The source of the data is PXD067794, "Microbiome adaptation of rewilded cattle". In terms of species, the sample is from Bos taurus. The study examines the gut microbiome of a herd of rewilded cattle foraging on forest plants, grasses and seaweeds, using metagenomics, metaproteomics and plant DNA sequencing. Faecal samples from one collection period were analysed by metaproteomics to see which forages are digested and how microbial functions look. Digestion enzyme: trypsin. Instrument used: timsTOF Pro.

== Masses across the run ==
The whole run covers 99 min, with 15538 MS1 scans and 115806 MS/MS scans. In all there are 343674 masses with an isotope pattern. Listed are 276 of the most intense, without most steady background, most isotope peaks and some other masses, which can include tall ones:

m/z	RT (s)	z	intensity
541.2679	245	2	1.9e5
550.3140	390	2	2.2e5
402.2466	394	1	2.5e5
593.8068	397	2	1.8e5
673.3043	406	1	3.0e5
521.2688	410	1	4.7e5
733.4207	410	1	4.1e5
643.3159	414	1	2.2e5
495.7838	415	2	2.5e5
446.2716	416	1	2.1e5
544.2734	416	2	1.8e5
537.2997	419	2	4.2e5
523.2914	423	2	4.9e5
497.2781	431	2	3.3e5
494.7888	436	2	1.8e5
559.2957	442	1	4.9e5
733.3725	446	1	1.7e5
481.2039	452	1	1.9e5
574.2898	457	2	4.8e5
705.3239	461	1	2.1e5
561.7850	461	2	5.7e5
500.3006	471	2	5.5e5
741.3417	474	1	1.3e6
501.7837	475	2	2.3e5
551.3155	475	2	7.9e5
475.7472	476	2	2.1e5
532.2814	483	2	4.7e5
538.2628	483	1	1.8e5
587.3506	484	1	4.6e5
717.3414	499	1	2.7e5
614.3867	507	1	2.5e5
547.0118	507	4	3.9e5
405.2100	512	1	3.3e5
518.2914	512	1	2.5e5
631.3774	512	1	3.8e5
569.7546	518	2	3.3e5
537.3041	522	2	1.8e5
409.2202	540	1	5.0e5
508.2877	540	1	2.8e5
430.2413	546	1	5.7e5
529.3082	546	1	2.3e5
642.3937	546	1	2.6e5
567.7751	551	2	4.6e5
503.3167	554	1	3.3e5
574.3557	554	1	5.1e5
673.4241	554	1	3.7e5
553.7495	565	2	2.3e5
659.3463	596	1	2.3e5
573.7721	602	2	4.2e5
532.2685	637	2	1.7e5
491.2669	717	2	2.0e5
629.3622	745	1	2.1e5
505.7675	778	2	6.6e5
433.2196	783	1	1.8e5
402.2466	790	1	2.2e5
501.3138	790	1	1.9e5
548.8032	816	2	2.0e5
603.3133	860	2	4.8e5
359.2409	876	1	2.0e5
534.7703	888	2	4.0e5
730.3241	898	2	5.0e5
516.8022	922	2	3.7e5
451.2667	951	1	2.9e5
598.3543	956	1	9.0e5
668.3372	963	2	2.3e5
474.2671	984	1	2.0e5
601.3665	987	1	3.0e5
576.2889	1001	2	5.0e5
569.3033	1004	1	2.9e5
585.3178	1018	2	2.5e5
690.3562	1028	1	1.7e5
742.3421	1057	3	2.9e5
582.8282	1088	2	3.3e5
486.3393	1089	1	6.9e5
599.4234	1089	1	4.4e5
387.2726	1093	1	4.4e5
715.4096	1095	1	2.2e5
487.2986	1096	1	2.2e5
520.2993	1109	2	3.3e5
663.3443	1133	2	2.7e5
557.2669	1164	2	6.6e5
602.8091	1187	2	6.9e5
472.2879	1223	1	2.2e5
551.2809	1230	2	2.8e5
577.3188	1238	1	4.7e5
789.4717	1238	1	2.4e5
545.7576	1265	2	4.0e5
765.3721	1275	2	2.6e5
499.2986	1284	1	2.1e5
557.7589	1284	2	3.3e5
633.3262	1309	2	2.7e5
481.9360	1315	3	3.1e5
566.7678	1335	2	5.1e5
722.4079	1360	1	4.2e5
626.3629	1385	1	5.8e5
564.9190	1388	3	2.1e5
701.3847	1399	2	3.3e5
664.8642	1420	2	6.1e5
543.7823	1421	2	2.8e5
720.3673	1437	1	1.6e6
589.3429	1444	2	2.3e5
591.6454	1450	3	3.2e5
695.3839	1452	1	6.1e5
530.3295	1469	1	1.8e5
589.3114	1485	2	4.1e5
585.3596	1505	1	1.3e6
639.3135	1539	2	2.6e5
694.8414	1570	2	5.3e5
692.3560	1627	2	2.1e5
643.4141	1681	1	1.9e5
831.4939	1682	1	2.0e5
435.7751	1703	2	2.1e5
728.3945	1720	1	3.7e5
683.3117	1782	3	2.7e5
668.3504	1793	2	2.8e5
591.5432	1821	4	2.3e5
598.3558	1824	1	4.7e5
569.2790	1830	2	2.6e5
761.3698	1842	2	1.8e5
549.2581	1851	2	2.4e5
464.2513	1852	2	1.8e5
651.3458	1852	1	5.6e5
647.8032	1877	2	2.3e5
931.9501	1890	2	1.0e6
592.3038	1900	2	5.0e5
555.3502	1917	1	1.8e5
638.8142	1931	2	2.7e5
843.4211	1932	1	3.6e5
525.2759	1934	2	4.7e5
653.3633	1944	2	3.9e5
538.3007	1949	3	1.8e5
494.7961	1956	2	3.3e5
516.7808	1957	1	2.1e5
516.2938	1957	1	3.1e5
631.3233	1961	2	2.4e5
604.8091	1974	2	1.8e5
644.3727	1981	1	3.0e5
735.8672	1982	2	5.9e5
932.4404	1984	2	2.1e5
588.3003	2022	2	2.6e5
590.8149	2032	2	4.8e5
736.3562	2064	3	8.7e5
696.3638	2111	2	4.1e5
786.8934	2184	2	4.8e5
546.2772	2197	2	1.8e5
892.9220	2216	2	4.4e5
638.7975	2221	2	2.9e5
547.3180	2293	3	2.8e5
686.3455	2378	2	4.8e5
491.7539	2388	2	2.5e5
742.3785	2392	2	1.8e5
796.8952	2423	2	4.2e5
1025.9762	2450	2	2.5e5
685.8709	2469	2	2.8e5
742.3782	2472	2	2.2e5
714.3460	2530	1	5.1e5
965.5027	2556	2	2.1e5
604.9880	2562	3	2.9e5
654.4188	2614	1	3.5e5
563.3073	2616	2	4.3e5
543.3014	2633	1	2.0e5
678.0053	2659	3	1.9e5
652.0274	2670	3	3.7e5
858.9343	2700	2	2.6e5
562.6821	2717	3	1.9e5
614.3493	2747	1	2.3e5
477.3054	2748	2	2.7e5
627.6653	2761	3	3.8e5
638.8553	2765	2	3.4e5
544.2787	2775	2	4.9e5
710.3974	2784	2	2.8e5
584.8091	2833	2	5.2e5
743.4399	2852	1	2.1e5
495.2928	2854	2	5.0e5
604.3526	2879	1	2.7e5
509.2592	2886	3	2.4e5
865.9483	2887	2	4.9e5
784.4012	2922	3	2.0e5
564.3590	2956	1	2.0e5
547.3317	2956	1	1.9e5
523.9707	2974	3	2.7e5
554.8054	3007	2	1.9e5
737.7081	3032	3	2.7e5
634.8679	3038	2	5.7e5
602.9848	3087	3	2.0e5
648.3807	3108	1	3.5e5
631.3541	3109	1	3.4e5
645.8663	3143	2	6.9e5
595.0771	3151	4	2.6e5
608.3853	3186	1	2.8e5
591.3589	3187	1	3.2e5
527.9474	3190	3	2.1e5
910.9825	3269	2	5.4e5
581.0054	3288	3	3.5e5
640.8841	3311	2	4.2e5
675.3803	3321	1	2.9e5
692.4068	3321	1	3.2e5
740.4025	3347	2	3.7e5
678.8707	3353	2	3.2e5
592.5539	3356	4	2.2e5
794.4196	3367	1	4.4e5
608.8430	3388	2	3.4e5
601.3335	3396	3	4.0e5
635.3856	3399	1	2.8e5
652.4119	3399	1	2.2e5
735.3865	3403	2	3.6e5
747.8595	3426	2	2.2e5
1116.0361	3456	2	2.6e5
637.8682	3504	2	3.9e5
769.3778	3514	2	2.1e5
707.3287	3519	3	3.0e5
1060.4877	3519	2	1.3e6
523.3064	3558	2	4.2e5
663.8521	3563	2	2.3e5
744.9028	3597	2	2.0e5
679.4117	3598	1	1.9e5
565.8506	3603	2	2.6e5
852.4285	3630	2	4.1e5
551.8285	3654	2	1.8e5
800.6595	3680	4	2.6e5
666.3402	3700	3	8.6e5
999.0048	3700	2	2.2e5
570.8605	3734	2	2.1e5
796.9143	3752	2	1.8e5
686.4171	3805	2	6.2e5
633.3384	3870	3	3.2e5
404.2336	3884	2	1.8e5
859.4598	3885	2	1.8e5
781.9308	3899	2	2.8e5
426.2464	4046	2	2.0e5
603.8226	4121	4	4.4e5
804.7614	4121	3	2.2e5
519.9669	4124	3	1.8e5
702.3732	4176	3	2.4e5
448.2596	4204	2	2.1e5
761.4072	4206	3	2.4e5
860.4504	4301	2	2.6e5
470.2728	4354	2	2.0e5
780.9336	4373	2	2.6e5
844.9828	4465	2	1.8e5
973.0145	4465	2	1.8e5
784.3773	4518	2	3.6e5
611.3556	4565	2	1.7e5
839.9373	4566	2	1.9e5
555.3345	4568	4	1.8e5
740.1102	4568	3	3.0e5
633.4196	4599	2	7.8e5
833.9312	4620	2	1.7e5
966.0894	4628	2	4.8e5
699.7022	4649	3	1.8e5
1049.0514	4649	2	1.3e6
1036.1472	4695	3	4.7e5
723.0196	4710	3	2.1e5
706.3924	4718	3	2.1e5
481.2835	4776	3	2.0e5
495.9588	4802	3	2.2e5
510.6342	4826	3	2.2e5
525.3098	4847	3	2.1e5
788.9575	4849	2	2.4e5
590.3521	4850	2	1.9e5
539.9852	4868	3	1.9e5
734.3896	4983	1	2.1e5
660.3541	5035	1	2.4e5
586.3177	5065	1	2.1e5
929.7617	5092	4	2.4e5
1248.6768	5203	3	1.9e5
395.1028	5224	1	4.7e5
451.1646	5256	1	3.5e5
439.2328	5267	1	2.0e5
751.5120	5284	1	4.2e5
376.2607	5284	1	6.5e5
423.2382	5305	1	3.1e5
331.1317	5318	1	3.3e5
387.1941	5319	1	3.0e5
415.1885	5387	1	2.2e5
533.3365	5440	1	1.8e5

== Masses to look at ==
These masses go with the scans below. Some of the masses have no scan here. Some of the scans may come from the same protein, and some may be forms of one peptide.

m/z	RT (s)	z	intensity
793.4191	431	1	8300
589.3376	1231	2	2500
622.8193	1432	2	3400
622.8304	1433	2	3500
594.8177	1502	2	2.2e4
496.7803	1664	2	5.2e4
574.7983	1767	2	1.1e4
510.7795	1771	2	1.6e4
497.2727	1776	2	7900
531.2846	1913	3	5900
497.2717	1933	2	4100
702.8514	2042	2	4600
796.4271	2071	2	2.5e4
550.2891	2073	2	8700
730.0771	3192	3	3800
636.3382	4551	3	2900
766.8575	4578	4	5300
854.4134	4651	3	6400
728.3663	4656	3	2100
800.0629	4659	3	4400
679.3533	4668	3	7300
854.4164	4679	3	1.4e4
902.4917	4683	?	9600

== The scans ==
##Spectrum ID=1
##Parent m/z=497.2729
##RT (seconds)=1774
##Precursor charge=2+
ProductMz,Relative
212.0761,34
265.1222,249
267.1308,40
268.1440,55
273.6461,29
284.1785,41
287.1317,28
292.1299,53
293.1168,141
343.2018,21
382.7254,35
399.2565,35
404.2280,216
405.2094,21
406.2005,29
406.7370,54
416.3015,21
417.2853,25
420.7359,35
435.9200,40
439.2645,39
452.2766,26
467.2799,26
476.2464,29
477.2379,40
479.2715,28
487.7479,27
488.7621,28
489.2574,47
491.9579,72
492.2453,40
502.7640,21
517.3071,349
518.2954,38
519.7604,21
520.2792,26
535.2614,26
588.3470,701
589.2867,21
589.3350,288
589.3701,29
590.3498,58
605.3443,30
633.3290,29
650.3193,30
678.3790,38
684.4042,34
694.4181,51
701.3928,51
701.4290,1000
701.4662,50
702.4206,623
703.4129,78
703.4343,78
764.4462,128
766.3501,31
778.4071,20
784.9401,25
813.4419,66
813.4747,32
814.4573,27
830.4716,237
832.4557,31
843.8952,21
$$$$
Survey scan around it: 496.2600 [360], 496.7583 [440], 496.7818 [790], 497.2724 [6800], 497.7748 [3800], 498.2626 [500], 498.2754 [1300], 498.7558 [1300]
Matched peaks: 404.23 [y_3 +TQR], 517.31 [y_4 +I], 588.35 [y_5 +A], 701.43 [y_6 +L], 830.47 [y_7 +Q[Deamidated]], 293.12 [b_2 +YQ[Deamidated]], 406.20 [b_3 +L], 477.24 [b_4 +A], 684.40 [y_6-NH3], 813.44 [y_7-NH3], 406.74 [y_7-H2O++], 265.12 [a_2], 488.76 [precursor-NH3++], 343.20 [int ITQ]
Leading candidate: YQ[Deamidated]LAITQR [highly likely, 95%]
Protein: Primary amine oxidase, liver isozyme (Q29437)

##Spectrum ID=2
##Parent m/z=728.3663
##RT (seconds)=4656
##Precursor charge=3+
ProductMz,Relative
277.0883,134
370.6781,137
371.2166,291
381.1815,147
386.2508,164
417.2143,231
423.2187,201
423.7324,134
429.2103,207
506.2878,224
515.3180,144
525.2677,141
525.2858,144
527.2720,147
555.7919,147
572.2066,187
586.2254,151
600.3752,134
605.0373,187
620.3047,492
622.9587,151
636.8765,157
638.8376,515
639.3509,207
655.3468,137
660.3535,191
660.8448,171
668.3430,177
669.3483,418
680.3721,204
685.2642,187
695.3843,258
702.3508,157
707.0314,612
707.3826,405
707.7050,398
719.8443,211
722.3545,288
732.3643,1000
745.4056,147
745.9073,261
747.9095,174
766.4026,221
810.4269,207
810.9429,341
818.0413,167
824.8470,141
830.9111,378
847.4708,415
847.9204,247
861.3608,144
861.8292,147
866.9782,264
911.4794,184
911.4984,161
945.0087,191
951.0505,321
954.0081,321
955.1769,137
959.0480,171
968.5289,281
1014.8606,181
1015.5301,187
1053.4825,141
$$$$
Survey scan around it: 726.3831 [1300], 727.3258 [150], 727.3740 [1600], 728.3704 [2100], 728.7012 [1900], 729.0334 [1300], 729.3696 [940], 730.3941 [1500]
Matched peaks: 525.29 [y_8++], 638.84 [y_10++ +IN], 695.38 [y_11++ +I], 745.91 [y_12++ +T], 810.43 [y_13++ +E], 866.98 [y_14++ +I], 954.01 [y_16++ +SS], 277.09 [b_2 +M[Oxidation]E], 945.01 [y_16-H2O++], 707.03 [precursor-CH4SO+++], 722.35 [precursor-H2O+++]
Leading candidate: M[Oxidation]ESSIETIINIFHQYSVR [about even, 45%]; none of these [about even, 55%]
Protein: Protein S100-A9 (S100A9, P28783), if the peptide is right

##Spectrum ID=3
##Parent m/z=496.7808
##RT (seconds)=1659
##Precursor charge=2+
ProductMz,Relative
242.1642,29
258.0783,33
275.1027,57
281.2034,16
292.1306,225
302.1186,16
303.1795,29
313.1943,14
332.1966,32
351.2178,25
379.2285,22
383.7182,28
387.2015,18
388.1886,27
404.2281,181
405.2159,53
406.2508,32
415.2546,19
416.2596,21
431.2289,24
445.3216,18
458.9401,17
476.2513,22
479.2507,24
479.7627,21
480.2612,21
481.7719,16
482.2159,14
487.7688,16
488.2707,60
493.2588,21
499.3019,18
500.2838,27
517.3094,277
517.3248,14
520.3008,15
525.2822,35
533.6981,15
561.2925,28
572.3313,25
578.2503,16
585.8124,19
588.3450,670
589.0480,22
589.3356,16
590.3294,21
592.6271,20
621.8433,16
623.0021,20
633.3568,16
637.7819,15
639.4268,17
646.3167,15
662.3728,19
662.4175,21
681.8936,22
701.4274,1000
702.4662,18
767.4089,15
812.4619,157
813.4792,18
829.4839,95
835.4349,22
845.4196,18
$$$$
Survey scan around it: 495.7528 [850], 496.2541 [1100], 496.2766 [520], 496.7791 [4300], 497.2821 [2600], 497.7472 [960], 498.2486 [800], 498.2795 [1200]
Compared with scan 1, the neutral mass is about 0.98 Da lighter. Shared peaks include that scan's y_3, y_4, y_5 and y_6. Moved by the same mass: scan 1's b_2 to 292.13, b_3 to 405.22, b_4 to 476.25, y_7 to 829.48.
Matched peaks: 303.18 [y_2 +QR], 404.23 [y_3 +T], 517.31 [y_4 +I], 588.35 [y_5 +A], 701.43 [y_6 +L], 351.22 [y_6++], 829.48 [y_7 +Q], 415.25 [y_7++], 292.13 [b_2 +YQ], 405.22 [b_3 +L], 476.25 [b_4 +A], 589.34 [b_5 +I], 499.30 [y_4-H2O], 500.28 [y_4-NH3], 812.46 [y_7-NH3], 406.25 [y_7-H2O++], 275.10 [b_2-NH3], 387.20 [b_3-H2O], 388.19 [b_3-NH3], 487.77 [precursor-H2O++], 488.27 [precursor-NH3++]
Leading candidate: YQLAITQR [almost certain, 99%]
Protein: Primary amine oxidase, liver isozyme (Q29437)

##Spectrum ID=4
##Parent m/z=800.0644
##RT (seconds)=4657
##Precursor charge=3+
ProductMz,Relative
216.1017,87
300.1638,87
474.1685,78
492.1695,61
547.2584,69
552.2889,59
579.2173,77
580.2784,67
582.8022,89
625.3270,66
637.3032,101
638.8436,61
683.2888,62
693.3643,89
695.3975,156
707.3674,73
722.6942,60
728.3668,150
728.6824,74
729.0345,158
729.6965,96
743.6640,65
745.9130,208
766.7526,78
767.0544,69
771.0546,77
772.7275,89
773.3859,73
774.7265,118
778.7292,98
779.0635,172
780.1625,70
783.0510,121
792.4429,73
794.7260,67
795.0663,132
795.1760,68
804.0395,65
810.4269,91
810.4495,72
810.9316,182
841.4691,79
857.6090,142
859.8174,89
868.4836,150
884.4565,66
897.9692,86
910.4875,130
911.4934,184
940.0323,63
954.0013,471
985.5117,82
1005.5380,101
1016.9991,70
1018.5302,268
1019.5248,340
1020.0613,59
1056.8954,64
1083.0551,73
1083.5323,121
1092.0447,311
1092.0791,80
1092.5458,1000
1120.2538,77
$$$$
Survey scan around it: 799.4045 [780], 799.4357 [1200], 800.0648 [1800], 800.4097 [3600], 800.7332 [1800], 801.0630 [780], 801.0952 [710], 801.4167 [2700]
Matched peaks: 638.84 [y_10++], 695.40 [y_11++ +I], 745.91 [y_12++ +T], 810.43 [y_13++ +E], 910.49 [y_15++ +SI], 954.00 [y_16++ +S], 1018.53 [y_17++ +E], 1092.04 [y_18++ +M[Oxidation]], 728.37 [y_18+++], 771.05 [y_19+++ +Q], 216.10 [b_2 +SQ], 492.17 [b_4 +M[Oxidation]E], 579.22 [b_5 +S], 1083.06 [y_18-H2O++], 1083.53 [y_18-NH3++], 474.17 [b_4-H2O], 778.73 [precursor-CH4SO+++], 779.06 [precursor-CH4SO+++ M+1]
Leading candidate: SQM[Oxidation]ESSIETIINIFHQYSVR [more likely than not, 75%]; none of these [less likely, 25%]
Protein: Protein S100-A9 (S100A9, P28783), if the peptide is right

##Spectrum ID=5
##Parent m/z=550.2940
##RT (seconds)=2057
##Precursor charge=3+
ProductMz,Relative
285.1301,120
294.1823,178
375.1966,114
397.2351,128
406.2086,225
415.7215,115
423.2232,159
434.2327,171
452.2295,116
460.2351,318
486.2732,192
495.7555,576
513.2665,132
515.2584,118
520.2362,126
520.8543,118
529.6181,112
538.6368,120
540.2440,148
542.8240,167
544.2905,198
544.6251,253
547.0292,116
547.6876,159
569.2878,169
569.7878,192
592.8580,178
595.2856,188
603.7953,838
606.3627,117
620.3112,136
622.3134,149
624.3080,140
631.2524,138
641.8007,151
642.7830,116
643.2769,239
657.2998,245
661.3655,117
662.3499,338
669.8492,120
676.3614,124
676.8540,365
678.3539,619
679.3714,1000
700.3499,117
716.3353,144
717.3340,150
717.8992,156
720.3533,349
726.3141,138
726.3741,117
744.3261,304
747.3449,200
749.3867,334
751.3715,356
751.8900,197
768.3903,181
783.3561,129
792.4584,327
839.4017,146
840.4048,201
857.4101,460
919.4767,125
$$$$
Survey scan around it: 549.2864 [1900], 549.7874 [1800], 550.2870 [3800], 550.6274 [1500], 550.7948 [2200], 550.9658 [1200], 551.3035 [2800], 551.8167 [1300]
Matched peaks: 294.18 [y_2 +FK], 423.22 [y_3 +E], 679.37 [y_5 +QK], 792.46 [y_6 +I], 768.39 [y_12++], 643.28 [b_5], 744.33 [b_6 +T], 857.41 [b_7 +L], 678.35 [b_11++], 751.89 [b_12++ +F], 661.37 [y_5-H2O], 662.35 [y_5-NH3], 726.31 [b_6-H2O], 839.40 [b_7-H2O], 669.85 [b_11-NH3++], 716.34 [a_6], 544.29 [precursor-H2O+++], 544.63 [precursor-NH3+++]
Leading candidate: LGH[Carbamidomethyl]YDTLIQKEFK [about even, 50%]; [Carbamidomethyl]-LGHYDTLIQKEFK [less likely, 15%]; LGHYD[Carbamidomethyl]TLIQKEFK [less likely, 10%]; none of these [less likely, 25%]
Protein: Protein S100-A9 (S100A9, P28783), if the peptide is right

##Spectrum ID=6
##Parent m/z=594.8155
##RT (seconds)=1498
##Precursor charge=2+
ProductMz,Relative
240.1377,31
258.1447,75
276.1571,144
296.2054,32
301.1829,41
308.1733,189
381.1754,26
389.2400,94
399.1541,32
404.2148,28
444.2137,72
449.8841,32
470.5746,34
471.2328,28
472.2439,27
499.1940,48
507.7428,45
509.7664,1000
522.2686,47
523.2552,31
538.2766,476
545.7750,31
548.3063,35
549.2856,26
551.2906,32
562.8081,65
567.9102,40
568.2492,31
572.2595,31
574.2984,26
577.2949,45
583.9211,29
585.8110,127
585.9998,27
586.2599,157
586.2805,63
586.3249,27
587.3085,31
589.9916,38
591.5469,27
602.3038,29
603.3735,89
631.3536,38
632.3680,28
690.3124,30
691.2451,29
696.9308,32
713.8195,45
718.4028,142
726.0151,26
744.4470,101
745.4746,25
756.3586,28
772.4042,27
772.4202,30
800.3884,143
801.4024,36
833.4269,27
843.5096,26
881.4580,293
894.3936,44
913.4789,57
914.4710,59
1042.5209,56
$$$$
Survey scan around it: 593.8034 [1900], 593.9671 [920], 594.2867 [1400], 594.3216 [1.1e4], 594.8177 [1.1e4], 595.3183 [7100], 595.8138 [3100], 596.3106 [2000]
Matched peaks: 276.16 [y_2 +Q[Deamidated]K], 389.24 [y_3 +I], 603.37 [y_5 +TL], 718.40 [y_6 +D], 881.46 [y_7 +Y], 509.77 [y_8++ +H], 538.28 [y_9++ +G], 308.17 [b_3 +LGH], 471.23 [b_4 +Y], 586.26 [b_5 +D], 800.39 [b_7 +TL], 913.48 [b_8 +I], 1042.52 [b_9 +Q[Deamidated]], 258.14 [y_2-H2O], 568.25 [b_5-H2O], 772.40 [a_7], 585.81 [precursor-H2O++]
Leading candidate: LGHYDTLIQ[Deamidated]K [almost certain, 99%]
Protein: Protein S100-A9 (S100A9, P28783)

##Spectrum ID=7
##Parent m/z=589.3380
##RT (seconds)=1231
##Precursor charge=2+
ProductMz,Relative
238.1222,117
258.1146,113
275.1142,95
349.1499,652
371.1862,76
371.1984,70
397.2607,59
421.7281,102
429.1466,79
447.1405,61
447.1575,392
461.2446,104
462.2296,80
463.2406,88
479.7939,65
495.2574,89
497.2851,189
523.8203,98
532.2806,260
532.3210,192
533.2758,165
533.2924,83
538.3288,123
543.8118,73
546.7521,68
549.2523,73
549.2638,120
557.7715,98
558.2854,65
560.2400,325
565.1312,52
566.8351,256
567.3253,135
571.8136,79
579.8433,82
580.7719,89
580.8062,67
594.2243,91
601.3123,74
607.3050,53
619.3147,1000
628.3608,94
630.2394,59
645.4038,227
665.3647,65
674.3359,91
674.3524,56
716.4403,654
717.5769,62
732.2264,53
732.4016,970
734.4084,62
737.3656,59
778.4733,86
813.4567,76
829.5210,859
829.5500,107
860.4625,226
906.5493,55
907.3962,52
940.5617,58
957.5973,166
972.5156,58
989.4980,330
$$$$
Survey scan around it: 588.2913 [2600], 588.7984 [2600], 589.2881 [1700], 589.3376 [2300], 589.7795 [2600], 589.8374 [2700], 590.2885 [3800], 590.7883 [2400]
Matched peaks: 532.32 [y_4], 645.40 [y_5 +I], 716.44 [y_6 +A], 829.52 [y_7 +L], 957.60 [y_8 +Q], 349.15 [b_2 +[Carbamidomethyl]-YQ], 462.23 [b_3 +L], 533.28 [b_4 +A], 940.56 [y_8-NH3]
Leading candidate: [Carbamidomethyl]-YQLAITQRK [highly likely, 85%]; none of these [less likely, 15%]
Protein: Primary amine oxidase, liver isozyme (Q29437)

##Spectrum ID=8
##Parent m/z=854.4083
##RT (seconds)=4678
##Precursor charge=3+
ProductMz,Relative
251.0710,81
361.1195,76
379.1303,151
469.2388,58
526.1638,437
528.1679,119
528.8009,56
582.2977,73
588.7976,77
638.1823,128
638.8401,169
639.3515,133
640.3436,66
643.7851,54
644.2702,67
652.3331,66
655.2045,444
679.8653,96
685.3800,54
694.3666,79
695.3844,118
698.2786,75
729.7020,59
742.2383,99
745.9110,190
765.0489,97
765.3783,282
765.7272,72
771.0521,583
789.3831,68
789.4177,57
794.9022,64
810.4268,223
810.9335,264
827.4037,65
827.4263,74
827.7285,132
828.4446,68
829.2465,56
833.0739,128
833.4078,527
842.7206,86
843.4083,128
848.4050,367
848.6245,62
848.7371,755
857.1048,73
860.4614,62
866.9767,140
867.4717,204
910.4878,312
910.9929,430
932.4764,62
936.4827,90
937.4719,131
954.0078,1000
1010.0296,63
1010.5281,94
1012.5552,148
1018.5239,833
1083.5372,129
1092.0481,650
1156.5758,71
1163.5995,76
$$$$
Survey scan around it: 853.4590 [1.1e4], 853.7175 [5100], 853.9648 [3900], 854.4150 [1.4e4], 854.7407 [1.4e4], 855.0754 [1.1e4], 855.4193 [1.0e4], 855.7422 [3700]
Matched peaks: 652.33 [y_5], 936.48 [y_7 +FH], 1163.60 [y_9 +NI], 582.30 [y_9++], 638.84 [y_10++ +I], 695.38 [y_11++ +I], 745.91 [y_12++ +T], 810.43 [y_13++ +E], 866.98 [y_14++ +I], 910.49 [y_15++ +S], 954.01 [y_16++ +S], 1018.52 [y_17++ +E], 1092.05 [y_18++ +M[Oxidation]], 771.05 [y_19+++ +Q], 251.07 [b_2 +M[Dioxidation]S], 379.13 [b_3 +Q], 526.16 [b_4 +M[Oxidation]], 655.20 [b_5 +E], 742.24 [b_6 +S], 1010.03 [y_17-NH3++], 1083.54 [y_18-NH3++], 361.12 [b_3-H2O], 638.18 [b_5-NH3], 833.07 [precursor-CH4SO+++], 848.41 [precursor-H2O+++], 848.74 [precursor-NH3+++], 810.93 [y_13++ M+1], 867.47 [y_14++ M+1], 910.99 [y_15++ M+1], 1010.53 [y_17-NH3++ M+1]
Leading candidate: M[Dioxidation]SQM[Oxidation]ESSIETIINIFHQYSVR [highly likely, 85%]; none of these [less likely, 15%]
Protein: Protein S100-A9 (S100A9, P28783)

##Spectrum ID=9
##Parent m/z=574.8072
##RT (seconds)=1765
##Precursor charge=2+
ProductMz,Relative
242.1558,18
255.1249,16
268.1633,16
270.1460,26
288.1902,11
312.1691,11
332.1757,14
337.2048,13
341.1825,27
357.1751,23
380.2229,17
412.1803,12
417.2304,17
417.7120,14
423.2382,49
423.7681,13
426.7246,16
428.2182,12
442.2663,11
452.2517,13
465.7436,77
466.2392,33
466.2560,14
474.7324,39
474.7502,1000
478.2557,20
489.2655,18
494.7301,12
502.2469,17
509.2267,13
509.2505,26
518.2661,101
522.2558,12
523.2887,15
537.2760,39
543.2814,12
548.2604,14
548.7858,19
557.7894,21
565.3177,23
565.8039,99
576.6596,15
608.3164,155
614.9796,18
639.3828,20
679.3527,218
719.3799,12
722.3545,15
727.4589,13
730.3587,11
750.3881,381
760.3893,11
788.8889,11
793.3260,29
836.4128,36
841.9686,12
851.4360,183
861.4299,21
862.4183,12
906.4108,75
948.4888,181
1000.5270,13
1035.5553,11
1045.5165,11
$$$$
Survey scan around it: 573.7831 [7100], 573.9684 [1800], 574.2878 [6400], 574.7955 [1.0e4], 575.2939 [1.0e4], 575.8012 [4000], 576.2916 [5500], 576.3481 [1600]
Matched peaks: 423.24 [y_3 +FTR], 537.28 [y_4 +N], 608.32 [y_5 +A], 679.35 [y_6 +A], 750.39 [y_7 +A], 851.44 [y_8 +T], 948.49 [y_9 +P], 474.75 [y_9++], 518.27 [y_10++ +S], 417.71 [y_8-NH3++], 465.74 [y_9-H2O++], 466.24 [y_9-NH3++], 452.25 [b_5-H2O], 523.29 [b_6-H2O], 565.80 [precursor-H2O++], 270.15 [int PTA], 341.18 [int PTAA], 357.18 [int SPTA]
Leading candidate: LSPTAAANFTR [almost certain, 99%]
Protein: Proteasome subunit beta type-2 (PSMB2, Q5E9K0)

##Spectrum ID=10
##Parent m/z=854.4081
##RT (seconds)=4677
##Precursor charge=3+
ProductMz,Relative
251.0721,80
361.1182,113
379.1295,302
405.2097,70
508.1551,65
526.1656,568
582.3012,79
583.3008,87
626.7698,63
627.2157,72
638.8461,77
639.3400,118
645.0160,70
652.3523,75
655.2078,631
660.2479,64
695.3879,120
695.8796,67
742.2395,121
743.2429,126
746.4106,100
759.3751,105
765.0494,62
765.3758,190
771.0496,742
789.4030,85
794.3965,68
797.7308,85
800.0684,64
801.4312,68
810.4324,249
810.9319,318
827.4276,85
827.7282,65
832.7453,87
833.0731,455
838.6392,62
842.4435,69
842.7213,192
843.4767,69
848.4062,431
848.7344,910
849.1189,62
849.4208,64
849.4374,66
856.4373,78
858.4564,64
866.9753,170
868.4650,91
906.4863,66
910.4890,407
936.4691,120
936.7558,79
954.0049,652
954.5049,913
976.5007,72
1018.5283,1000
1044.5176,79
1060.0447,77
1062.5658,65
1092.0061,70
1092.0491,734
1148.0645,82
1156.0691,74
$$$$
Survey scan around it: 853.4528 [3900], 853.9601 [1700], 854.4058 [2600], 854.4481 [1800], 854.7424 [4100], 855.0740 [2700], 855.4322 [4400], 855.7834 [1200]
Same precursor as scan 8 and at about the same time. Shared peaks include scan 8's y_11++, y_13++, y_14++, y_15++, y_16++, y_17++, y_18++ and y_19+++.
Matched peaks: 789.40 [y_6], 936.47 [y_7 +F], 582.30 [y_9++ +NI], 638.85 [y_10++ +I], 695.39 [y_11++ +I], 810.43 [y_13++ +ET], 866.98 [y_14++ +I], 910.49 [y_15++ +S], 954.00 [y_16++ +S], 1018.53 [y_17++ +E], 1092.05 [y_18++ +M[Oxidation]], 1156.07 [y_19++ +Q], 771.05 [y_19+++], 800.07 [y_20+++ +S], 251.07 [b_2 +M[Dioxidation]S], 379.13 [b_3 +Q], 526.17 [b_4 +M[Oxidation]], 655.21 [b_5 +E], 742.24 [b_6 +S], 801.43 [y_13-H2O++], 858.46 [y_14-NH3++], 1060.04 [y_18-CH4SO++], 361.12 [b_3-H2O], 508.16 [b_4-H2O], 627.22 [a_5], 833.07 [precursor-CH4SO+++], 848.41 [precursor-H2O+++], 848.73 [precursor-NH3+++], 810.93 [y_13++ M+1], 954.50 [y_16++ M+1]
Leading candidate: M[Dioxidation]SQM[Oxidation]ESSIETIINIFHQYSVR [highly likely, 85%]; none of these [less likely, 15%]
Protein: Protein S100-A9 (S100A9, P28783)

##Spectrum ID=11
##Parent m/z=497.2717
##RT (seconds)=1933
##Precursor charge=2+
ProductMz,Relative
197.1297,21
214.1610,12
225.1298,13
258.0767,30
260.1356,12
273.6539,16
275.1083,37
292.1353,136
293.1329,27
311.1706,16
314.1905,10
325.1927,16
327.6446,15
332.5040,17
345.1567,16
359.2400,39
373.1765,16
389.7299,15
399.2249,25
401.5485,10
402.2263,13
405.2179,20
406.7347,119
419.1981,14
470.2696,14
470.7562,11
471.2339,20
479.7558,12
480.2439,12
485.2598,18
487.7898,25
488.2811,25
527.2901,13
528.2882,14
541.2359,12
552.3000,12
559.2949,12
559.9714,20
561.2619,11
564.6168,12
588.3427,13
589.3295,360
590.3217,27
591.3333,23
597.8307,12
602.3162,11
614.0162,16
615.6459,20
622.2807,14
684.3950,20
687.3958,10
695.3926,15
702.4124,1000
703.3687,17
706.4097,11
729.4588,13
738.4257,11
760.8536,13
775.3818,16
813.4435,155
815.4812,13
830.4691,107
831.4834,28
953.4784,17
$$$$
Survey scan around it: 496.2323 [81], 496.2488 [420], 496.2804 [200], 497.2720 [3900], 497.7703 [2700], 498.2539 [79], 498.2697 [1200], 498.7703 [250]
Compared with scan 3, the neutral mass is about 0.98 Da heavier. Shared peaks include scan 3's b_3 and b_5. Shifted by that mass: scan 3's y_6 to 702.41, y_7 to 830.47.
Matched peaks: 702.41 [y_6], 830.47 [y_7 +Q], 405.22 [b_3 +YQL], 589.33 [b_5 +AI], 684.40 [y_6-H2O], 813.44 [y_7-NH3], 406.73 [y_7-H2O++]
Leading candidate: YQLAITQ[Deamidated]R [highly likely, 85%]; none of these [less likely, 15%]
Protein: Primary amine oxidase, liver isozyme (Q29437)

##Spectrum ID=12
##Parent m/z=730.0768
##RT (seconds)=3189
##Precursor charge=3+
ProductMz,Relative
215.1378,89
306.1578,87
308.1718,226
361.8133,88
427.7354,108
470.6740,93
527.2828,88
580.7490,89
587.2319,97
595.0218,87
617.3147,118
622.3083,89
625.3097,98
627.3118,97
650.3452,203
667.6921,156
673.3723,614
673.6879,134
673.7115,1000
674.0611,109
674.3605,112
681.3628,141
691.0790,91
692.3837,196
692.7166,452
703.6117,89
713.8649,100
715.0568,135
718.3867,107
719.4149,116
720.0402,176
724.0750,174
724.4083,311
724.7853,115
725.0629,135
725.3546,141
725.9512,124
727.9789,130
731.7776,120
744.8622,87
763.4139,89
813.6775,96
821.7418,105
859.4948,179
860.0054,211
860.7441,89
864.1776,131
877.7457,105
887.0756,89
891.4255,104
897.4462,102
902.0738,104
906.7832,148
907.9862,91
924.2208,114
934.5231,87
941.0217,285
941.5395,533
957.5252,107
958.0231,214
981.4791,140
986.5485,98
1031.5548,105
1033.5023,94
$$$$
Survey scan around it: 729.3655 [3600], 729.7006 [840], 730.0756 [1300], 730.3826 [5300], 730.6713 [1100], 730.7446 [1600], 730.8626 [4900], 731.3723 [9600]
Matched peaks: 859.49 [y_14++], 941.02 [y_15++ +Y], 673.37 [y_16+++ +H], 692.38 [y_17+++ +G], 308.17 [b_3 +LGH], 907.99 [b_15++], 957.53 [b_16++ +V], 724.08 [precursor-H2O+++], 724.41 [precursor-NH3+++], 673.71 [y_16+++ M+1], 692.72 [y_17+++ M+1], 958.02 [b_16++ M+1]
Leading candidate: LGHYDTLIQKEFKQLVQK [about even, 60%]; none of these [about even, 40%]
Protein: Protein S100-A9 (S100A9, P28783), if the peptide is right

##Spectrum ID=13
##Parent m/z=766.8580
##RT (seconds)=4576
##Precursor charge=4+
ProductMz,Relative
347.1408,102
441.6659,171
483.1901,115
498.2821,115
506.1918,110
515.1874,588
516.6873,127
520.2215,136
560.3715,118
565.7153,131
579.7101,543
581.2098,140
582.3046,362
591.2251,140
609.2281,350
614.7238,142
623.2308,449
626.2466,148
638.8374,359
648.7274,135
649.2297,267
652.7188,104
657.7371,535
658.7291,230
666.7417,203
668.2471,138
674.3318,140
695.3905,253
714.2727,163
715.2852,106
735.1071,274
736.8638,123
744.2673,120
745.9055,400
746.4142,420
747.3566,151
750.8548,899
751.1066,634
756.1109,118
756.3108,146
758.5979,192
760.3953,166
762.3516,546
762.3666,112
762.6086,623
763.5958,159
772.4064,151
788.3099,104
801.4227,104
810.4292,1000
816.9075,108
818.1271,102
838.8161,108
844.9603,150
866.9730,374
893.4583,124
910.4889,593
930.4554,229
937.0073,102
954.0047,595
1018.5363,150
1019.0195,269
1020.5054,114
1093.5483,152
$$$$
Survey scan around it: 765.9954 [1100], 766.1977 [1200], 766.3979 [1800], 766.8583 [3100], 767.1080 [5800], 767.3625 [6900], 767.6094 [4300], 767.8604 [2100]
Matched peaks: 582.30 [y_9++], 638.84 [y_10++ +I], 695.39 [y_11++ +I], 745.91 [y_12++ +T], 810.43 [y_13++ +E], 866.97 [y_14++ +I], 910.49 [y_15++ +S], 954.00 [y_16++ +S], 1018.54 [y_17++ +E], 441.67 [b_7++], 515.19 [b_8++ +M[Oxidation]], 579.71 [b_9++ +E], 623.23 [b_10++ +S], 666.74 [b_11++ +S], 801.42 [y_13-H2O++], 649.23 [b_5-H2O], 506.19 [b_8-H2O++], 614.72 [b_10-NH3++], 657.74 [b_11-H2O++], 714.27 [b_12-H2O++], 750.85 [precursor-CH4SO++++], 762.35 [precursor-H2O++++], 762.61 [precursor-NH3++++], 347.14 [int MSQ], 751.11 [precursor-CH4SO++++ M+1]
Leading candidate: M[Dioxidation]EDKMSQM[Oxidation]ESSIETIINIFHQYSVR [less likely, 20%]; MEDKM[Dioxidation]SQM[Oxidation]ESSIETIINIFHQYSVR [less likely, 15%]; none of these [more likely than not, 65%]
Protein: Protein S100-A9 (S100A9, P28783), if the peptide is right

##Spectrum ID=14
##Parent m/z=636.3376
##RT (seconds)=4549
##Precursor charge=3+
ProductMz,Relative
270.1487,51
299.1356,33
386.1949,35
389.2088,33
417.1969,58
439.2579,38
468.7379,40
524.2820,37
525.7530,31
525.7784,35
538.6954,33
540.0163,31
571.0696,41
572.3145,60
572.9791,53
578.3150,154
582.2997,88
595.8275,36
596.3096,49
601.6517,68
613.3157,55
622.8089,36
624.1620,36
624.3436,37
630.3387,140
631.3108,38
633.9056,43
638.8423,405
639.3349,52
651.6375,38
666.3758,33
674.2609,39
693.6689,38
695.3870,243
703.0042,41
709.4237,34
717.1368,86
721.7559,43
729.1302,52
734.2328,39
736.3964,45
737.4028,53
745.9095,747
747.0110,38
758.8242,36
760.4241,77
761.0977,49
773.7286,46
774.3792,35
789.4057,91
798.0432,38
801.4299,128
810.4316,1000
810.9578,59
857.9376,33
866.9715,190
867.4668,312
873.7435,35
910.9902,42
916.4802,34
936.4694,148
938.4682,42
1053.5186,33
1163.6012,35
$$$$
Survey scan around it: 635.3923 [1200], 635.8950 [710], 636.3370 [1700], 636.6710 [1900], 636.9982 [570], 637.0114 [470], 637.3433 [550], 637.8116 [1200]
Relative to scan 10, this peptide measures about 654.21 Da lighter. Shared peaks include scan 10's y_6, y_7, y_9++, y_10++, y_11++, y_13++ and y_14++.
Matched peaks: 524.28 [y_4], 789.41 [y_6 +HQ], 936.47 [y_7 +F], 468.74 [y_7++], 1163.60 [y_9 +NI], 582.30 [y_9++], 638.84 [y_10++ +I], 695.39 [y_11++ +I], 745.91 [y_12++ +T], 810.43 [y_13++ +E], 866.97 [y_14++ +I], 578.32 [y_14+++], 417.20 [b_4], 386.19 [y_6-H2O++], 737.40 [y_12-NH3++], 801.43 [y_13-H2O++], 270.15 [b_3-H2O], 613.32 [b_6-H2O], 857.94 [b_15-H2O++], 630.34 [precursor-H2O+++], 867.47 [y_14++ M+1]
Leading candidate: SSIETIINIFHQYSVR [almost certain, 99%]
Protein: Protein S100-A9 (S100A9, P28783)

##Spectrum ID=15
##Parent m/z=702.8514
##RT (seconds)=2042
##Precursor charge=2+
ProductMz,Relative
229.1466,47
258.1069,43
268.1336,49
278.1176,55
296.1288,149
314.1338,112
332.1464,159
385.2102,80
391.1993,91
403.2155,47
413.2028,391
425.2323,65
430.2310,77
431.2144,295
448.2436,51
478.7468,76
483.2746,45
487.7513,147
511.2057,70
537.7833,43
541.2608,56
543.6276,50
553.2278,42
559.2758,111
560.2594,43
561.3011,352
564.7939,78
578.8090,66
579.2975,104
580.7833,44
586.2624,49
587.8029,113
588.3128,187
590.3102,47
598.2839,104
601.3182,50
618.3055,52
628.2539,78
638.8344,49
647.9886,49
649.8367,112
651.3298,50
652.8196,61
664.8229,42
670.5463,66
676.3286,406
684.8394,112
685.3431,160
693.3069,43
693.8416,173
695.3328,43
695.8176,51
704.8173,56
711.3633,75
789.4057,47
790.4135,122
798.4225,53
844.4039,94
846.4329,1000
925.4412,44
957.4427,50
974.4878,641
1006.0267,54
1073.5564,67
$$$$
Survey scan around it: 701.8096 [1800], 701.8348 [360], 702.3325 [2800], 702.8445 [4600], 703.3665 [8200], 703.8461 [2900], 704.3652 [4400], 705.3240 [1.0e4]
Matched peaks: 391.20 [y_3 +SER], 561.30 [y_5 +GL], 676.33 [y_6 +D], 789.41 [y_7 +L], 846.43 [y_8 +G], 974.49 [y_9 +Q], 487.75 [y_9++], 1073.56 [y_10 +V], 587.80 [y_11++ +T], 332.15 [b_3 +ETT], 431.21 [b_4 +V], 559.28 [b_5 +Q], 844.40 [b_8 +GLD], 478.75 [y_9-H2O++], 578.81 [y_11-H2O++], 579.30 [y_11-NH3++], 314.13 [b_3-H2O], 413.20 [b_4-H2O], 541.26 [b_5-H2O], 598.28 [b_6-H2O], 711.36 [b_7-H2O], 693.84 [precursor-H2O++], 430.23 [int TTVQ]
Leading candidate: ETTVQGLDGLSER [almost certain, 99%]
Protein: Fructose-bisphosphate aldolase B (ALDOB, Q3T0S5)

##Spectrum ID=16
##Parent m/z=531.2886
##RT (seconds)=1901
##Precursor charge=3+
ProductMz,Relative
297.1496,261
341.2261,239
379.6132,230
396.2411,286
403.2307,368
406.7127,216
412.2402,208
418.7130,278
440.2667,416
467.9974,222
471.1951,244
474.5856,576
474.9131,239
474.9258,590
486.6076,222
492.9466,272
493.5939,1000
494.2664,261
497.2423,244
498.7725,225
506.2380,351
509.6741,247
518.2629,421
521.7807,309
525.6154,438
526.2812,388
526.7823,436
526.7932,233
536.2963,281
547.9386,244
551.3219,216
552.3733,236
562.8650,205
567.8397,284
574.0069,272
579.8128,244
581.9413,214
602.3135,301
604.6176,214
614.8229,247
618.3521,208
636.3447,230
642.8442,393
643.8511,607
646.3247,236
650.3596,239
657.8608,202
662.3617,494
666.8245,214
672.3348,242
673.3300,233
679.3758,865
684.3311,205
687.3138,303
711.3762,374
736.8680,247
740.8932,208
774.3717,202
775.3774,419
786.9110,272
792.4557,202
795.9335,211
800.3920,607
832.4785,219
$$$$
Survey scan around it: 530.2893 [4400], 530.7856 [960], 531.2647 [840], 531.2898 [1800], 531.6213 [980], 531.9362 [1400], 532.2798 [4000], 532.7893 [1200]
Compared with scan 6, this peptide measures about 403.23 Da heavier. The peaks in common include scan 6's b_7. Moved by the same mass, divided by the ion's charge: scan 6's y_2 to 679.38 (y_5 here), y_3 to 792.46 (y_6 here), y_8++ to 711.38 (y_11++ here).
Matched peaks: 551.32 [y_4], 679.38 [y_5 +Q], 792.46 [y_6 +I], 642.84 [y_10++], 711.38 [y_11++ +H], 474.59 [y_11+++], 493.59 [y_12+++ +G], 687.31 [b_6], 800.39 [b_7 +L], 662.36 [y_5-NH3], 525.62 [precursor-NH3+++]
Leading candidate: LGHYDTLIQKEFK [almost certain, 99%]
Protein: Protein S100-A9 (S100A9, P28783)

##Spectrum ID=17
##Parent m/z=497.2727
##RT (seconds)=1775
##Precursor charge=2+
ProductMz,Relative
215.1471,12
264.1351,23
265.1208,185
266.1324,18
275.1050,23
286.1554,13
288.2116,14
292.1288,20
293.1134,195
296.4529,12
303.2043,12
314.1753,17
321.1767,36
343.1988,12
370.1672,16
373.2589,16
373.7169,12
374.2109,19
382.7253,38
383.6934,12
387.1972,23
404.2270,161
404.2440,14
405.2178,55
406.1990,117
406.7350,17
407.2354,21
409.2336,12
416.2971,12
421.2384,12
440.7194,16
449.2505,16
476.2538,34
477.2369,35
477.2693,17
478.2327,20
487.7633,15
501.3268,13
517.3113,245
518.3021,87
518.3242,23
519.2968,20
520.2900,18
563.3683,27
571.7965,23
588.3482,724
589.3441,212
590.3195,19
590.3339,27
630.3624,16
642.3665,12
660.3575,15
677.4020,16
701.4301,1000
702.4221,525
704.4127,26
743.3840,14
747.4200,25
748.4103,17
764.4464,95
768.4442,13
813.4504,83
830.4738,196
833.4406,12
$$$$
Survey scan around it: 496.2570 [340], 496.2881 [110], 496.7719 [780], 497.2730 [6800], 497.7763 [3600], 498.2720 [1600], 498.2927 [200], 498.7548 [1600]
The same precursor as scan 1 and at about the same time. The peaks in common include that scan's b_2, b_3, b_4, y_3, y_4, y_5, y_6 and y_7.
Matched peaks: 404.23 [y_3 +TQR], 517.31 [y_4 +I], 588.35 [y_5 +A], 701.43 [y_6 +L], 830.47 [y_7 +Q[Deamidated]], 293.11 [b_2 +YQ[Deamidated]], 406.20 [b_3 +L], 477.24 [b_4 +A], 590.32 [b_5 +I], 286.16 [y_2-NH3], 387.20 [y_3-NH3], 813.45 [y_7-NH3], 406.74 [y_7-H2O++], 275.11 [b_2-H2O], 265.12 [a_2], 343.20 [int ITQ]
Leading candidate: YQ[Deamidated]LAITQR [almost certain, 99%]
Protein: Primary amine oxidase, liver isozyme (Q29437)

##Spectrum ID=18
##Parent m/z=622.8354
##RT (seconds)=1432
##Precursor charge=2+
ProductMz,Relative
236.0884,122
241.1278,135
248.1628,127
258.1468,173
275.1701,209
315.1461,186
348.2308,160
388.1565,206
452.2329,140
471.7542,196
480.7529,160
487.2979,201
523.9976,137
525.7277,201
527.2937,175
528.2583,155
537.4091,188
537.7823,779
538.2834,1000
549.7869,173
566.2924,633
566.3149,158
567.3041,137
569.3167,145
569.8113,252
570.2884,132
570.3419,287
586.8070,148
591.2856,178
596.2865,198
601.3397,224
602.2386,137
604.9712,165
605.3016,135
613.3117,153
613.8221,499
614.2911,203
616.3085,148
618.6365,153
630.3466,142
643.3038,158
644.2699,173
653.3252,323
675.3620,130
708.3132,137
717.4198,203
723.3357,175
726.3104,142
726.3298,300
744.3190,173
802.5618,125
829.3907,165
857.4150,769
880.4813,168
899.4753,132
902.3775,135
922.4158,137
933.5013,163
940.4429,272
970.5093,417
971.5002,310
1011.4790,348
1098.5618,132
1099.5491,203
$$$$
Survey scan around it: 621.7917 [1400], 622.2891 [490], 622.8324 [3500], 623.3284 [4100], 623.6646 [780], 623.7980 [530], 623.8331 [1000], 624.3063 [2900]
Relative to scan 6, this peptide measures about 56.04 Da heavier. Moved by the same mass, divided by the ion's charge: scan 6's b_9 to 1098.56, y_8++ to 537.78, y_9++ to 566.29.
Matched peaks: 275.17 [y_2 +QK], 717.42 [y_6], 880.48 [y_7 +Y], 537.78 [y_8++ +H[Carbamidomethyl]], 566.29 [y_9++ +G], 528.26 [b_4], 744.32 [b_6 +DT], 857.42 [b_7 +L], 970.51 [b_8 +I], 1098.56 [b_9 +Q], 549.79 [b_9++], 258.15 [y_2-NH3], 726.33 [b_6-H2O], 613.82 [precursor-H2O++], 538.28 [y_8++ M+1]
Leading candidate: LGH[Carbamidomethyl]YDTLIQK [more likely than not, 70%]; none of these [less likely, 30%]
Protein: Protein S100-A9 (S100A9, P28783), if the peptide is right

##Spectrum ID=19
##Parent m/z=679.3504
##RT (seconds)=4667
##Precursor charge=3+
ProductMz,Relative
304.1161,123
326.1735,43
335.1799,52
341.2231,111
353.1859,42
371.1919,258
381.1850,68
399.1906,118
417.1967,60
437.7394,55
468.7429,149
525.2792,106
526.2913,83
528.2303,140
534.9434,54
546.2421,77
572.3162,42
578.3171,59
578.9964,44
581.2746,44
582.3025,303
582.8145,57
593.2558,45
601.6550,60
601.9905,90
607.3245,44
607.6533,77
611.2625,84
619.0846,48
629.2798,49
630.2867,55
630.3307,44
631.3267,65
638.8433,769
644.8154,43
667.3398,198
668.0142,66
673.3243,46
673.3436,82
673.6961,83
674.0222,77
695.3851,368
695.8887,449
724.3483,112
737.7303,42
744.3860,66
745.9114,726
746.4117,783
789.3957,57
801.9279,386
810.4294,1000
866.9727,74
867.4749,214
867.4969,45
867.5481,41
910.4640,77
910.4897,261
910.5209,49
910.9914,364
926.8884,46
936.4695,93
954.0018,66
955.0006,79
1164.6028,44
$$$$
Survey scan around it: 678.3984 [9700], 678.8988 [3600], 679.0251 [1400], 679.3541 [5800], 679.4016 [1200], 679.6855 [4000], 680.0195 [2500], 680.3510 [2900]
Compared with scan 14, this peptide measures about 129.04 Da heavier. The peaks in common include scan 14's y_7++, y_9++, y_10++, y_11++, y_12++, y_13++, y_14++ and y_14+++. Shifted by that mass: that scan's b_4 to 546.24 (b_5 here).
Matched peaks: 789.40 [y_6], 936.47 [y_7 +F], 468.74 [y_7++], 525.28 [y_8++ +I], 582.30 [y_9++ +N], 638.84 [y_10++ +I], 695.39 [y_11++ +I], 745.91 [y_12++ +T], 810.43 [y_13++ +E], 866.97 [y_14++ +I], 578.32 [y_14+++], 910.49 [y_15++ +S], 607.32 [y_15+++], 954.00 [y_16++ +S], 304.12 [b_3 +ESS], 417.20 [b_4 +I], 546.24 [b_5 +E], 630.33 [y_10-NH3++], 399.19 [b_4-H2O], 528.23 [b_5-H2O], 629.28 [b_6-H2O], 673.34 [precursor-H2O+++], 607.65 [y_15+++ M+1], 695.89 [y_11++ M+1], 746.41 [y_12++ M+1], 910.99 [y_15++ M+1]
Leading candidate: ESSIETIINIFHQYSVR [almost certain, 99%]
Protein: Protein S100-A9 (S100A9, P28783)

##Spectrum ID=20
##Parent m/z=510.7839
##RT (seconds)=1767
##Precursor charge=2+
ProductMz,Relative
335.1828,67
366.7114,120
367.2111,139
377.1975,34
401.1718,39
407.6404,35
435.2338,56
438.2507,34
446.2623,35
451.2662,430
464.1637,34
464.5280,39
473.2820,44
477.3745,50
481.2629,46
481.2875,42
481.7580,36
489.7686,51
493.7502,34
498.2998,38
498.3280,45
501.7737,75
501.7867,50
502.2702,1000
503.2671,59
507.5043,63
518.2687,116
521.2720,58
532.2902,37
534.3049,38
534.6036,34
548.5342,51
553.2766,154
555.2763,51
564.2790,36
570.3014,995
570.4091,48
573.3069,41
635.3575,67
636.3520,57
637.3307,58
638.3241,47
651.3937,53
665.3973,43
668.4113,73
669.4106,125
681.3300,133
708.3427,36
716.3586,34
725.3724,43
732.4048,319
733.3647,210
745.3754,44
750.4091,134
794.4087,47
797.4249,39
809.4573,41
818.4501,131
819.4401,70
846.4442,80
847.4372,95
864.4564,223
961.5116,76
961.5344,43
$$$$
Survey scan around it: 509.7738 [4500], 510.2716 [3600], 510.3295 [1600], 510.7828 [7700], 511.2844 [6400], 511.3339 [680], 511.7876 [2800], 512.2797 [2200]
Matched peaks: 451.27 [y_3 +YLR], 637.33 [y_5 +AD], 750.41 [y_6 +L], 864.46 [y_7 +N], 570.30 [b_5], 733.36 [b_6 +Y], 846.44 [b_7 +L], 732.40 [y_6-H2O], 366.71 [y_6-H2O++], 847.44 [y_7-NH3], 367.21 [b_3-NH3], 438.25 [b_4-NH3], 553.28 [b_5-NH3], 818.45 [a_7], 501.77 [precursor-H2O++], 502.27 [precursor-NH3++]
Leading candidate: RNLADYLR [highly likely, 90%]
Protein: Proteasome subunit beta type-2 (PSMB2, Q5E9K0)

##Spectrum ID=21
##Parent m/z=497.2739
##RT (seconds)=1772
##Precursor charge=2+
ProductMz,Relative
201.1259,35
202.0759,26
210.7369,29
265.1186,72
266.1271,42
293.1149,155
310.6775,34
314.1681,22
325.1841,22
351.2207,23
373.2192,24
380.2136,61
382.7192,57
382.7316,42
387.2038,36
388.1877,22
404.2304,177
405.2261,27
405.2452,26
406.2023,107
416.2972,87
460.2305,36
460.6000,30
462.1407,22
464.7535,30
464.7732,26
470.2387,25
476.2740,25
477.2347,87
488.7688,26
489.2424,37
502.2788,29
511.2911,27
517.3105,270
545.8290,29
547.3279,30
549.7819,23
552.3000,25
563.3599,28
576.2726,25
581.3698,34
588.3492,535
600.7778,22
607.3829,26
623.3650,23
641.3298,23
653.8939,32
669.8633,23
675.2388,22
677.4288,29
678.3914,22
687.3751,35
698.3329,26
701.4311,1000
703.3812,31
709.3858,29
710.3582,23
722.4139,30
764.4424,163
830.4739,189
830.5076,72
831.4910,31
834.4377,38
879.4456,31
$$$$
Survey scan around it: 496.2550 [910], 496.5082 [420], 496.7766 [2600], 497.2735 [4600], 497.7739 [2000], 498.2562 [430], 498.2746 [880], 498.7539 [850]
The same precursor as scan 1 and at about the same time. Shared peaks include that scan's b_2, b_3, b_4, y_3, y_4, y_5, y_6 and y_7.
Matched peaks: 404.23 [y_3 +TQR], 517.31 [y_4 +I], 588.35 [y_5 +A], 701.43 [y_6 +L], 351.22 [y_6++], 830.47 [y_7 +Q[Deamidated]], 293.11 [b_2 +YQ[Deamidated]], 406.20 [b_3 +L], 477.23 [b_4 +A], 387.20 [y_3-NH3], 388.19 [b_3-H2O], 265.12 [a_2]
Leading candidate: YQ[Deamidated]LAITQR [almost certain, 99%]
Protein: Primary amine oxidase, liver isozyme (Q29437)

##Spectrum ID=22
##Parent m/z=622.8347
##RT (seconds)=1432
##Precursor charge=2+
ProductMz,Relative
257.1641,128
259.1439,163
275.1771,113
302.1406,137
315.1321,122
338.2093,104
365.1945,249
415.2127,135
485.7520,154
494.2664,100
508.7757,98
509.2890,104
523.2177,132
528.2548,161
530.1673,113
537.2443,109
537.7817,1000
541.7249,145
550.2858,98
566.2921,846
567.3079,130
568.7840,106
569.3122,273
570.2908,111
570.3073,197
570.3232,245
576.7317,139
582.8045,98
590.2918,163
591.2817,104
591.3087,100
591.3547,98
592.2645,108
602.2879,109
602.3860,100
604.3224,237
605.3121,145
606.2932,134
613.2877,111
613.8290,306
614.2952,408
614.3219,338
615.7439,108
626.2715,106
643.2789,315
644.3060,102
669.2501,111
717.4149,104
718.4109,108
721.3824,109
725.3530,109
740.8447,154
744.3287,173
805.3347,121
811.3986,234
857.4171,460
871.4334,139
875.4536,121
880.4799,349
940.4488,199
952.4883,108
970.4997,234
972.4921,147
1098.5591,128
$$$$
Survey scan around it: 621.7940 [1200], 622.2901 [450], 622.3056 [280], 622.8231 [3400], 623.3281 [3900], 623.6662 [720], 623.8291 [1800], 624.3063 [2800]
Compared with scan 6, the neutral mass is about 56.04 Da heavier. Moved by the same mass, divided by the ion's charge: that scan's b_9 to 1098.56, y_8++ to 537.78, y_9++ to 566.29.
Matched peaks: 602.39 [y_5], 717.41 [y_6 +D], 880.48 [y_7 +Y], 537.78 [y_8++ +H[Carbamidomethyl]], 566.29 [y_9++ +G], 365.19 [b_3 +LGH[Carbamidomethyl]], 528.25 [b_4 +Y], 643.28 [b_5 +D], 744.33 [b_6 +T], 857.42 [b_7 +L], 970.50 [b_8 +I], 485.75 [b_8++], 1098.56 [b_9 +Q], 952.49 [b_8-H2O], 613.83 [precursor-H2O++], 614.32 [precursor-NH3++]
Leading candidate: LGH[Carbamidomethyl]YDTLIQK [more likely than not, 70%]; none of these [less likely, 30%]
Protein: Protein S100-A9 (S100A9, P28783), if the peptide is right

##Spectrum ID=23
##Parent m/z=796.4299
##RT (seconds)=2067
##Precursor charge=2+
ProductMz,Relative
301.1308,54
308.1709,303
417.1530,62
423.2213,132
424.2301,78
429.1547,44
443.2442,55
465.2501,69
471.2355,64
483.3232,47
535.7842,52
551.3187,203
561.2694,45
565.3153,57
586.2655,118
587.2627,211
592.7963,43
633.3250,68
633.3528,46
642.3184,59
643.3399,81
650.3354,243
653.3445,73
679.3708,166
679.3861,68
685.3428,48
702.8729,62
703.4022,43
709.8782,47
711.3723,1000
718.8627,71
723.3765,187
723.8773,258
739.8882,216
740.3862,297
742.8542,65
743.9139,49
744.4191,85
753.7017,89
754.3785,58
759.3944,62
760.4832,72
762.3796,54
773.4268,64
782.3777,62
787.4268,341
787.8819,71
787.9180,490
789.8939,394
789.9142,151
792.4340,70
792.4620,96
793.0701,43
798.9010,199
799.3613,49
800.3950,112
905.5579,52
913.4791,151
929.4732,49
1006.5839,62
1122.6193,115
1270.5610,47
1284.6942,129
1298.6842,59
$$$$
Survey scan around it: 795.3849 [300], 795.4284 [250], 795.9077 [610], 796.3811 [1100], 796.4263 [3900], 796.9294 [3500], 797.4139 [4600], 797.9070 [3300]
The same neutral mass as scan 16, at another charge, but 3 min later. Shared peaks include scan 16's b_7, y_4, y_5, y_6 and y_11++.
Matched peaks: 423.22 [y_3 +EFK], 551.32 [y_4 +K], 679.37 [y_5 +Q], 792.46 [y_6 +I], 905.56 [y_7 +L], 1006.58 [y_8 +T], 1284.69 [y_10 +YD], 711.37 [y_11++ +H], 739.89 [y_12++ +G], 308.17 [b_3 +LGH], 471.24 [b_4 +Y], 586.27 [b_5 +D], 800.40 [b_7 +TL], 913.48 [b_8 +I], 1298.68 [b_11 +QKE], 723.38 [b_12++ +F], 702.87 [y_11-NH3++], 782.38 [b_7-H2O], 443.24 [a_4], 787.43 [precursor-H2O++], 787.92 [precursor-NH3++], 301.13 [int HY], 723.88 [b_12++ M+1], 740.39 [y_12++ M+1]
Leading candidate: LGHYDTLIQKEFK [almost certain, 99%]
Protein: Protein S100-A9 (S100A9, P28783)

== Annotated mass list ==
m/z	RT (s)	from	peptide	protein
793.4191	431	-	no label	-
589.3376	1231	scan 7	[Carbamidomethyl]-YQLAITQRK	Primary amine oxidase, liver isozyme (Q29437)
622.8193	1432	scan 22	LGH[Carbamidomethyl]YDTLIQK (uncertain)	S100A9, if the peptide is right
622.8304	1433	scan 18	LGH[Carbamidomethyl]YDTLIQK (uncertain)	S100A9, if the peptide is right
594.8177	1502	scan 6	LGHYDTLIQ[Deamidated]K	S100A9
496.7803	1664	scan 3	YQLAITQR	Primary amine oxidase, liver isozyme (Q29437)
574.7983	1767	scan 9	LSPTAAANFTR	PSMB2
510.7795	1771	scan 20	RNLADYLR	PSMB2
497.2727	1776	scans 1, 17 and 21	YQ[Deamidated]LAITQR	Primary amine oxidase, liver isozyme (Q29437)
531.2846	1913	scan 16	LGHYDTLIQKEFK	S100A9
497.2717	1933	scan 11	YQLAITQ[Deamidated]R	Primary amine oxidase, liver isozyme (Q29437)
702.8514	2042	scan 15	ETTVQGLDGLSER	ALDOB
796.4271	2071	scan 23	LGHYDTLIQKEFK	S100A9
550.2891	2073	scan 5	LGH[Carbamidomethyl]YDTLIQKEFK (only a guess)	S100A9, if the peptide is right
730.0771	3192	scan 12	LGHYDTLIQKEFKQLVQK (uncertain)	S100A9, if the peptide is right
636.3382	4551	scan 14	SSIETIINIFHQYSVR	S100A9
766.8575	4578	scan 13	M[Dioxidation]EDKMSQM[Oxidation]ESSIETIINIFHQYSVR (only a guess)	S100A9, if the peptide is right
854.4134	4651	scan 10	M[Dioxidation]SQM[Oxidation]ESSIETIINIFHQYSVR	S100A9
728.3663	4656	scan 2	M[Oxidation]ESSIETIINIFHQYSVR (only a guess)	S100A9, if the peptide is right
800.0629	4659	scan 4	SQM[Oxidation]ESSIETIINIFHQYSVR (uncertain)	S100A9, if the peptide is right
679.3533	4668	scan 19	ESSIETIINIFHQYSVR	S100A9
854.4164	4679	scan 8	M[Dioxidation]SQM[Oxidation]ESSIETIINIFHQYSVR	S100A9
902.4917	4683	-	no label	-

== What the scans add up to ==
- Scans 1, 3, 7, 11, 17 and 21: 2 peptides of Primary amine oxidase, liver isozyme (Q29437). These scans cover residues 629-637 of its 762 residues.
- Scans 6, 8, 10, 14, 16, 19 and 23: 5 peptides of Protein S100-A9 (S100A9, P28783). These scans cover residues 5-38 of its 156 residues. Scans 2, 4, 5, 12, 13, 18 and 22 may belong here too.
- Scans 9 and 20: 2 peptides of Proteasome subunit beta type-2 (PSMB2, Q5E9K0). These scans cover residues 75-93 of its 201 residues.